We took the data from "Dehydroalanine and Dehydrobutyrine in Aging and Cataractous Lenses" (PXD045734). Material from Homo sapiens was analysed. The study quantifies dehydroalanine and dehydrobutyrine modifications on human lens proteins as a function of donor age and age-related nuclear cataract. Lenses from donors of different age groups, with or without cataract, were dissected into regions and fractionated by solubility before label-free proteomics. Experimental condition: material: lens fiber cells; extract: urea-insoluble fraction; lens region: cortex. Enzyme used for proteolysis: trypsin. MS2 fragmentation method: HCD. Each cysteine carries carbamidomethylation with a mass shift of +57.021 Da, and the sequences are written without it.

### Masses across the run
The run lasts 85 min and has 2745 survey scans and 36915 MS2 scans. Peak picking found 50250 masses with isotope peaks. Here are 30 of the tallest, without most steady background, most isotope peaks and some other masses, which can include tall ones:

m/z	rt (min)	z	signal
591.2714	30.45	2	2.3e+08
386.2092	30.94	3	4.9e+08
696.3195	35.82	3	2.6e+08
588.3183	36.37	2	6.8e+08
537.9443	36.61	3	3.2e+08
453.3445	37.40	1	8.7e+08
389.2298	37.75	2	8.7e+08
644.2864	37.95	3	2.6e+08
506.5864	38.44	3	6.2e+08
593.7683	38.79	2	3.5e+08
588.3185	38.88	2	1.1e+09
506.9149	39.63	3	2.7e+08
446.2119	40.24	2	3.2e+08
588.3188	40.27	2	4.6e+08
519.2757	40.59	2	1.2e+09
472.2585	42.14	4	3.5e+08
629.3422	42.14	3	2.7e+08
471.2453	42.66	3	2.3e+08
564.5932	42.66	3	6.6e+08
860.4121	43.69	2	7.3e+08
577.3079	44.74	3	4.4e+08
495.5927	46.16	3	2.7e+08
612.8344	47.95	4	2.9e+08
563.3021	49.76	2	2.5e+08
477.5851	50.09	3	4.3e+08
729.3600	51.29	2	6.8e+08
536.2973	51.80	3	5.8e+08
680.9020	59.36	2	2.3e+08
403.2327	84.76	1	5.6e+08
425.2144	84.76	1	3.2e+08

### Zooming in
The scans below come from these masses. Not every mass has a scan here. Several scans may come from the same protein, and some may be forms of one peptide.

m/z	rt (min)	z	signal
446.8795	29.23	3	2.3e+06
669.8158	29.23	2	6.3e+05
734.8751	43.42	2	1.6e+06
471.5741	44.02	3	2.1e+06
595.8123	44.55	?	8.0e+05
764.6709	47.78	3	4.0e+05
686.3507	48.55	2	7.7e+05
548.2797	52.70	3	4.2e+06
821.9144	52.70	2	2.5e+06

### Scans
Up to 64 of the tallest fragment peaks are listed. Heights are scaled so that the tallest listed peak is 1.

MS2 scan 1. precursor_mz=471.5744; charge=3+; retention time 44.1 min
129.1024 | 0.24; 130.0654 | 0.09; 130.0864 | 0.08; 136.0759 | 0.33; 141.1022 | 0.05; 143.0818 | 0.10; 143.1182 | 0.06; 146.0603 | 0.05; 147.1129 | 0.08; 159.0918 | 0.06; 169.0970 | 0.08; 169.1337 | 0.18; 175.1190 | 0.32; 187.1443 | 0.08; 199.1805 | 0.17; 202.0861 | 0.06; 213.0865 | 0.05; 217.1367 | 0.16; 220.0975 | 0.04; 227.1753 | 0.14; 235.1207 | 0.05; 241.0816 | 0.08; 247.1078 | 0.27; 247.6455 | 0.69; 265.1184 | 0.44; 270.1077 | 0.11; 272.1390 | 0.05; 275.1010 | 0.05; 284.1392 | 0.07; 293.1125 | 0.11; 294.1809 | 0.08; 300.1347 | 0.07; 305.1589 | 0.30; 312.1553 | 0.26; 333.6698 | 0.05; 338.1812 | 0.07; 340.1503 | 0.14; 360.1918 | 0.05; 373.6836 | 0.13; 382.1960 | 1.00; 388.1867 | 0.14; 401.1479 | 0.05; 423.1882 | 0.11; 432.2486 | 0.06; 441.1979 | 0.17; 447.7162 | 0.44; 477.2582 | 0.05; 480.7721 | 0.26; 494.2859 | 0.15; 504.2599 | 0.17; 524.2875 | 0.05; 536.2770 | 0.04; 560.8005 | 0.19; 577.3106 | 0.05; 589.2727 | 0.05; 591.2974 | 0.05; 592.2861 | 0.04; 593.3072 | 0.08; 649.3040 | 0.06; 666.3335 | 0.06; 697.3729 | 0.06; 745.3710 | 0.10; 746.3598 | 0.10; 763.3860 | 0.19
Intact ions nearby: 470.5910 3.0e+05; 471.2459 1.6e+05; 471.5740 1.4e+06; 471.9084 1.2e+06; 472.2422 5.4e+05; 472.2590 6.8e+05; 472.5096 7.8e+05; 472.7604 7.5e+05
Ions assigned: 175.1190 y1 +R, 494.2859 y3 +YR, 247.6455 y3^2+, 305.1589 y4^2+ +D, 666.3335 y5 +G, 333.6698 y5^2+, 763.3860 y6 +P, 382.1960 y6^2+, 447.7162 y7^2+ +M, 504.2599 y8^2+ +L, 560.8005 y9^2+ +L, 293.1125 b2 +Q[Deamidated]Y, 477.2582 y3-NH3, 591.2974 y4-H2O, 592.2861 y4-NH3, 649.3040 y5-NH3, 745.3710 y6-H2O, 746.3598 y6-NH3, 373.6836 y6-NH3^2+, 275.1010 b2-H2O, 388.1867 b3-H2O, 265.1184 a2, 199.1805 int LL-CO, 227.1753 int LL, 270.1077 int PGD, 401.1479 int MPGD, 589.2727 int PGDYR, 136.0759 Imm-Y
Peptide: Q[Deamidated]YLLMPGDYRR
Confidence: very strong

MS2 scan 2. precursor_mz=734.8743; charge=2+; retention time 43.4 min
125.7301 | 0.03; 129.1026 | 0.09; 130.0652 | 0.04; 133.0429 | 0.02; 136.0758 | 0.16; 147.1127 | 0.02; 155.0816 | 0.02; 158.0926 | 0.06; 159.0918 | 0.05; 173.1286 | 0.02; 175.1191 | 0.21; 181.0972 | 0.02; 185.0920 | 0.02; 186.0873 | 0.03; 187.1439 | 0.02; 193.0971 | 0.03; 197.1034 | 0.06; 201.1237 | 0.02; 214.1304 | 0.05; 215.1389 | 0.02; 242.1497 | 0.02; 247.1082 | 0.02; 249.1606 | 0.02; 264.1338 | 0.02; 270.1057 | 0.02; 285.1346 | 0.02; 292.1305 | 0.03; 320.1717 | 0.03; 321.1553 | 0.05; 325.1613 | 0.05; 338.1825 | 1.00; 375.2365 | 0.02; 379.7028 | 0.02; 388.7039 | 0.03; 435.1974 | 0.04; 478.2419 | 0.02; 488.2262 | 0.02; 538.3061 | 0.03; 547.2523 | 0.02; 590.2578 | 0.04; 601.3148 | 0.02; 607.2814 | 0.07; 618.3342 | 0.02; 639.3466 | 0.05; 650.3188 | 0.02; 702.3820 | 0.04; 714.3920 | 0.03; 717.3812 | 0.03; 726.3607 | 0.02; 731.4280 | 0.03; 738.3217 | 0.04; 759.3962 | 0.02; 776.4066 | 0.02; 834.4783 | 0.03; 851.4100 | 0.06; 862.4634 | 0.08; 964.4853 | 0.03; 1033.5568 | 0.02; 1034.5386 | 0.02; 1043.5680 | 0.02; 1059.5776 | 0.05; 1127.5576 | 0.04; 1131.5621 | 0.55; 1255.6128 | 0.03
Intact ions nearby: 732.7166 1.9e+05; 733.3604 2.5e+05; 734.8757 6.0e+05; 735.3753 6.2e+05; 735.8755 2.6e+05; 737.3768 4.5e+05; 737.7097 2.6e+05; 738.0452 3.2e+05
Ions assigned: 175.1191 y1 +R, 338.1825 y2 +Y, 607.2814 y5 +PGD, 738.3217 y6 +M, 851.4100 y7 +L, 964.4853 y8 +L, 1127.5576 y9 +Y, 1255.6128 y10 +Q, 214.1304 b2 +GR, 618.3342 b5 +QYL, 731.4280 b6 +L, 862.4634 b7 +M, 1131.5621 b10 +PGD, 158.0926 y1-NH3, 320.1717 y2-H2O, 321.1553 y2-NH3, 435.1974 y3-H2O, 590.2578 y5-NH3, 197.1034 b2-NH3, 325.1613 b3-NH3, 488.2262 b4-NH3, 601.3148 b5-NH3, 714.3920 b6-NH3, 726.3607 p-NH3^2+, 155.0816 int PG, 264.1338 int QY-CO, 292.1305 int QY, 136.0758 Imm-Y
Peptide: GRQYLLMPGDYR
Confidence: very strong

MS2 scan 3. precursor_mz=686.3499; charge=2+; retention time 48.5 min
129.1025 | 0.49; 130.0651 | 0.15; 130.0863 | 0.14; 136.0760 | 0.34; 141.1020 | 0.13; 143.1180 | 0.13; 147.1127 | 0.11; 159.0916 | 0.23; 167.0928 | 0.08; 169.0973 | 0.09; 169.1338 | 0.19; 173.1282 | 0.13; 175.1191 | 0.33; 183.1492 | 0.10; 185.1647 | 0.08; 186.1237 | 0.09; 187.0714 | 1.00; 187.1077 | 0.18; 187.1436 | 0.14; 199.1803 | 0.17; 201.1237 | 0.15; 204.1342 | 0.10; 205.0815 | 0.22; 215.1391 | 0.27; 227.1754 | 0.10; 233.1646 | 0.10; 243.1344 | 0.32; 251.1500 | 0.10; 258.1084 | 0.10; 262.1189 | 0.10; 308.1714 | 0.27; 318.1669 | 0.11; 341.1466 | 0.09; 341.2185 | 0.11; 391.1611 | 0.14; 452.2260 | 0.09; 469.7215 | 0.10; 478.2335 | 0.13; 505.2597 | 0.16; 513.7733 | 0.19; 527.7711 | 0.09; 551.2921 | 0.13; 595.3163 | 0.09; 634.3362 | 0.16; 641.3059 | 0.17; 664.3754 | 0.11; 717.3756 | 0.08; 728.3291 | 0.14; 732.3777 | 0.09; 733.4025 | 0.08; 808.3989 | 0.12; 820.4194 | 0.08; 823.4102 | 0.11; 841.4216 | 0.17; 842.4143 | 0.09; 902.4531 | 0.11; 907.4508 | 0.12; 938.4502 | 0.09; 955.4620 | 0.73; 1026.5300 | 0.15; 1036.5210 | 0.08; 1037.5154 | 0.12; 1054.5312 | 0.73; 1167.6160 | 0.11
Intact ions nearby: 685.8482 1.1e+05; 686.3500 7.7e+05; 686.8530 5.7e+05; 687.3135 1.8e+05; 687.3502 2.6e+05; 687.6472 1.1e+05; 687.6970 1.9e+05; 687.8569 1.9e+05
Ions assigned: 205.0815 y2 +EG, 318.1669 y3 +L, 262.1189 b2 +FN, 391.1611 b3 +E, 641.3059 b5 +IH, 728.3291 b6 +S, 841.4216 b7 +L, 955.4620 b8 +N, 478.2335 b8^2+, 1054.5312 b9 +V, 527.7711 b9^2+, 1167.6160 b10 +L, 187.0714 y2-H2O, 823.4102 b7-H2O, 469.7215 b8-NH3^2+, 1036.5210 b9-H2O, 1037.5154 b9-NH3, 1026.5300 a9, 452.2260 int HSLN
Peptide: FNEIHSLNVLEG
Confidence: very strong

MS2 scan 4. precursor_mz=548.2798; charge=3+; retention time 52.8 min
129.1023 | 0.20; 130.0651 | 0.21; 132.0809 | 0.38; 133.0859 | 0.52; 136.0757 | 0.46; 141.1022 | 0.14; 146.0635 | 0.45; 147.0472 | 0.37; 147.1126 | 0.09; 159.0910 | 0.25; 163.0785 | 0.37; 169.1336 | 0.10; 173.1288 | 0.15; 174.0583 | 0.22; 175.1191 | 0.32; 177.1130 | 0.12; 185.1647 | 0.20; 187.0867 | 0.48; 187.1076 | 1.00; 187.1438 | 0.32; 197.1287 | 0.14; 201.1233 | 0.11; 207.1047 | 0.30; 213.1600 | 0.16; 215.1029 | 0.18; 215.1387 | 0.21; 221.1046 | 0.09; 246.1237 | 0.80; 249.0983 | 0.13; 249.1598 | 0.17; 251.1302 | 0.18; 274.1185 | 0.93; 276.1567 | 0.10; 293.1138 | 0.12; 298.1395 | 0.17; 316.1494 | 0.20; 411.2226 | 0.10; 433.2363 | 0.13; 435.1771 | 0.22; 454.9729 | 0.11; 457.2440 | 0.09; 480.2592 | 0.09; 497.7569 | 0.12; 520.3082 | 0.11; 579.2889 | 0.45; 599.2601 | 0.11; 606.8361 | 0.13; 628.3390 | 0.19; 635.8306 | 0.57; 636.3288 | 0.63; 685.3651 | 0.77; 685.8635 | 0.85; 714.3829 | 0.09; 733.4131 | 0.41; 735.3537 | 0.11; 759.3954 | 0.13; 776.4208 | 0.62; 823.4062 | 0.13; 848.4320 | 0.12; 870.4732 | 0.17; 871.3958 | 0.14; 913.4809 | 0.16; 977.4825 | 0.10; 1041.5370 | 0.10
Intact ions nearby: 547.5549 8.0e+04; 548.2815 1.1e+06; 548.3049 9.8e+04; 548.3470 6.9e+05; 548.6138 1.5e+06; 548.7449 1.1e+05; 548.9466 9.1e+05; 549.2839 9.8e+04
Ions assigned: 175.1191 y1 +R, 276.1567 y4^2+ +YRG, 433.2363 y7^2+ +LSN, 497.7569 y8^2+ +E, 579.2889 y9^2+ +Y, 635.8306 y10^2+ +L, 685.3651 y11^2+ +V, 457.2440 y11^3+, 274.1185 b2 +SW, 735.3537 y6-NH3, 848.4320 y7-NH3, 977.4825 y8-NH3, 246.1237 a2, 136.0757 Imm-Y, 159.0910 Imm-W, 636.3288 y10^2+ isotope, 685.8635 y11^2+ isotope
Peptide: SWVLYELSNYRGR
Confidence: strong

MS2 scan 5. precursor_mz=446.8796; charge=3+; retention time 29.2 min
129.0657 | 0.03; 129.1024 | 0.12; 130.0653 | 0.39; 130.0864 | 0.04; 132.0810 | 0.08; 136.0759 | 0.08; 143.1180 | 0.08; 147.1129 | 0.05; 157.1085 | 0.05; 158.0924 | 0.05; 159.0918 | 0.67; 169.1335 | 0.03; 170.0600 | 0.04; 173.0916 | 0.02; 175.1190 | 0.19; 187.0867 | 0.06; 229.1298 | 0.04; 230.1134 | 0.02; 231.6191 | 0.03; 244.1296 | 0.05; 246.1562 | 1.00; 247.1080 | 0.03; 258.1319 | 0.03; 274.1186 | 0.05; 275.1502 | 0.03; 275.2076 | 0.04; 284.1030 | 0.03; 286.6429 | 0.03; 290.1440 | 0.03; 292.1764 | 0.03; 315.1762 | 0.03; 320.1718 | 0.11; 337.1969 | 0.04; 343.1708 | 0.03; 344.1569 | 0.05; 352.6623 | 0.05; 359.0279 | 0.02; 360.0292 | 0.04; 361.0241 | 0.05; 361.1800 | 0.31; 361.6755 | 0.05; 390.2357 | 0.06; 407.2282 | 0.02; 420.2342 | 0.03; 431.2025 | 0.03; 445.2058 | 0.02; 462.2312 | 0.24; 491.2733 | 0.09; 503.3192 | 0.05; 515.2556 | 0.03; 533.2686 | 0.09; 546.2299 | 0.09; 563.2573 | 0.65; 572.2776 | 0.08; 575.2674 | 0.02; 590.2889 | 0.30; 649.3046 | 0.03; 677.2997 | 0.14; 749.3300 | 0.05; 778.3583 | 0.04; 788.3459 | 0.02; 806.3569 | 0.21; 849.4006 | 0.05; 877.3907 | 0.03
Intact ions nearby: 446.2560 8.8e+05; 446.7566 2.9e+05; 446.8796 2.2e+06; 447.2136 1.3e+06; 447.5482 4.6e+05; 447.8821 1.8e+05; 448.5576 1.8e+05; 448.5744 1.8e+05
Ions assigned: 175.1190 y1 +R, 246.1562 y2 +A, 361.1800 y3 +N[Deamidated], 462.2312 y4 +T, 231.6191 y4^2+, 533.2686 y5 +A, 590.2889 y6 +G, 320.1718 b2 +RY, 563.2573 b4 +QD, 749.3300 b5 +W, 806.3569 b6 +G, 877.3907 b7 +A, 157.1085 y1-H2O, 158.0924 y1-NH3, 229.1298 y2-NH3, 343.1708 y3-H2O, 344.1569 y3-NH3, 445.2058 y4-NH3, 515.2556 y5-H2O, 258.1319 y5-H2O^2+, 572.2776 y6-H2O, 286.6429 y6-H2O^2+, 431.2025 b3-NH3, 546.2299 b4-NH3, 788.3459 b6-H2O, 292.1764 a2, 420.2342 a3, 778.3583 a6, 849.4006 a7, 129.0657 int GA, 173.0916 int AT, 230.1134 int GAT, 136.0759 Imm-Y, 159.0918 Imm-W
Peptide: RYQDWGATN[Deamidated]AR
Confidence: very strong

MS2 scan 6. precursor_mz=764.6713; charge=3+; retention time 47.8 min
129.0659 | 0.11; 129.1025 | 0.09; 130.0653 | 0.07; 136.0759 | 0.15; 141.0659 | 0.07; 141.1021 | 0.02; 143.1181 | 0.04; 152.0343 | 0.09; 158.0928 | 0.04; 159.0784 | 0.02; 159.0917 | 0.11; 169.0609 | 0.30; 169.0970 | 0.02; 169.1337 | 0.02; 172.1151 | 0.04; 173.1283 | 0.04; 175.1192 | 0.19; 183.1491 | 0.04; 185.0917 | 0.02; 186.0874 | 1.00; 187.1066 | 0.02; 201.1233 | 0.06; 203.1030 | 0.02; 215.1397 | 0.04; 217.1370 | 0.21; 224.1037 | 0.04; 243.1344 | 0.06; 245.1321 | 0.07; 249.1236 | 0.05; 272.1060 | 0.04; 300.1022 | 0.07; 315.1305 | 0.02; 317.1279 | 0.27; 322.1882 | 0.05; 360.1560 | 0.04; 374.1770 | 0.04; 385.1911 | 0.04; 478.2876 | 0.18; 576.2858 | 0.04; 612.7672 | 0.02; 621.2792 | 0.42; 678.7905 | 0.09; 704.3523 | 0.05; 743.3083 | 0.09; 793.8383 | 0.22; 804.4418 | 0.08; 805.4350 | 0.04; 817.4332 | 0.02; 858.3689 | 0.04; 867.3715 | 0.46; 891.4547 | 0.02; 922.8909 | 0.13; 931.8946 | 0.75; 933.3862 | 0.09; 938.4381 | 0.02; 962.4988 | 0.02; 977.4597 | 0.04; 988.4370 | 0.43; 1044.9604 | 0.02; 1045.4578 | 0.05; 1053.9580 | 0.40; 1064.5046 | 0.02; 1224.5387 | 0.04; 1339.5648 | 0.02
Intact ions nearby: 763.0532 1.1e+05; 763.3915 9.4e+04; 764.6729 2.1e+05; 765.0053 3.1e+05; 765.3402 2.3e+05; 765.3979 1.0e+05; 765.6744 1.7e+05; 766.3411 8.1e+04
Ions assigned: 175.1192 y1 +R, 322.1882 y2 +F, 478.2876 y3 +R, 621.2792 y9^2+, 678.7905 y10^2+ +D, 743.3083 y11^2+ +E, 793.8383 y12^2+ +T, 867.3715 y13^2+ +F, 931.8946 y14^2+ +E, 988.4370 y15^2+ +I, 1053.9580 y16^2+ +M, 186.0874 b2 +GQ, 317.1279 b3 +M, 576.2858 y4-NH3, 704.3523 y5-NH3, 817.4332 y6-NH3, 977.4597 y7-NH3, 612.7672 y9-NH3^2+, 858.3689 y13-H2O^2+, 922.8909 y14-H2O^2+, 1044.9604 y16-H2O^2+, 169.0609 b2-NH3, 300.1022 b3-NH3, 158.0928 a2, 215.1397 int IE-CO, 217.1370 int MI-CO, 243.1344 int IE, 245.1321 int MI, 249.1236 int FT, 374.1770 int MIE
Peptide: GQMIEFTEDCSCLQDRFR
Confidence: very strong

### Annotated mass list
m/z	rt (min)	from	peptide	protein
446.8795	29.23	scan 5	RYQDWGATN[Deamidated]AR	CRYGD
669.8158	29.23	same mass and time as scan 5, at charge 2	RYQDWGATN[Deamidated]AR	CRYGD
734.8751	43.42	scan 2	GRQYLLMPGDYR	CRYGD
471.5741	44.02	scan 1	Q[Deamidated]YLLMPGDYRR	CRYGD
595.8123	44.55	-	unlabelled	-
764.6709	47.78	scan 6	GQMIEFTEDCSCLQDRFR	CRYGD
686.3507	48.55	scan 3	FNEIHSLNVLEG	CRYGD
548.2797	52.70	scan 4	SWVLYELSNYRGR	CRYGD
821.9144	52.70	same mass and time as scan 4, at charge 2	SWVLYELSNYRGR	CRYGD

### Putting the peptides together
- Scans 1, 2, 3, 4, 5 and 6: 6 peptides of Gamma-crystallin D (CRYGD, P07320). These scans cover residues 100-163 of its 174 residues.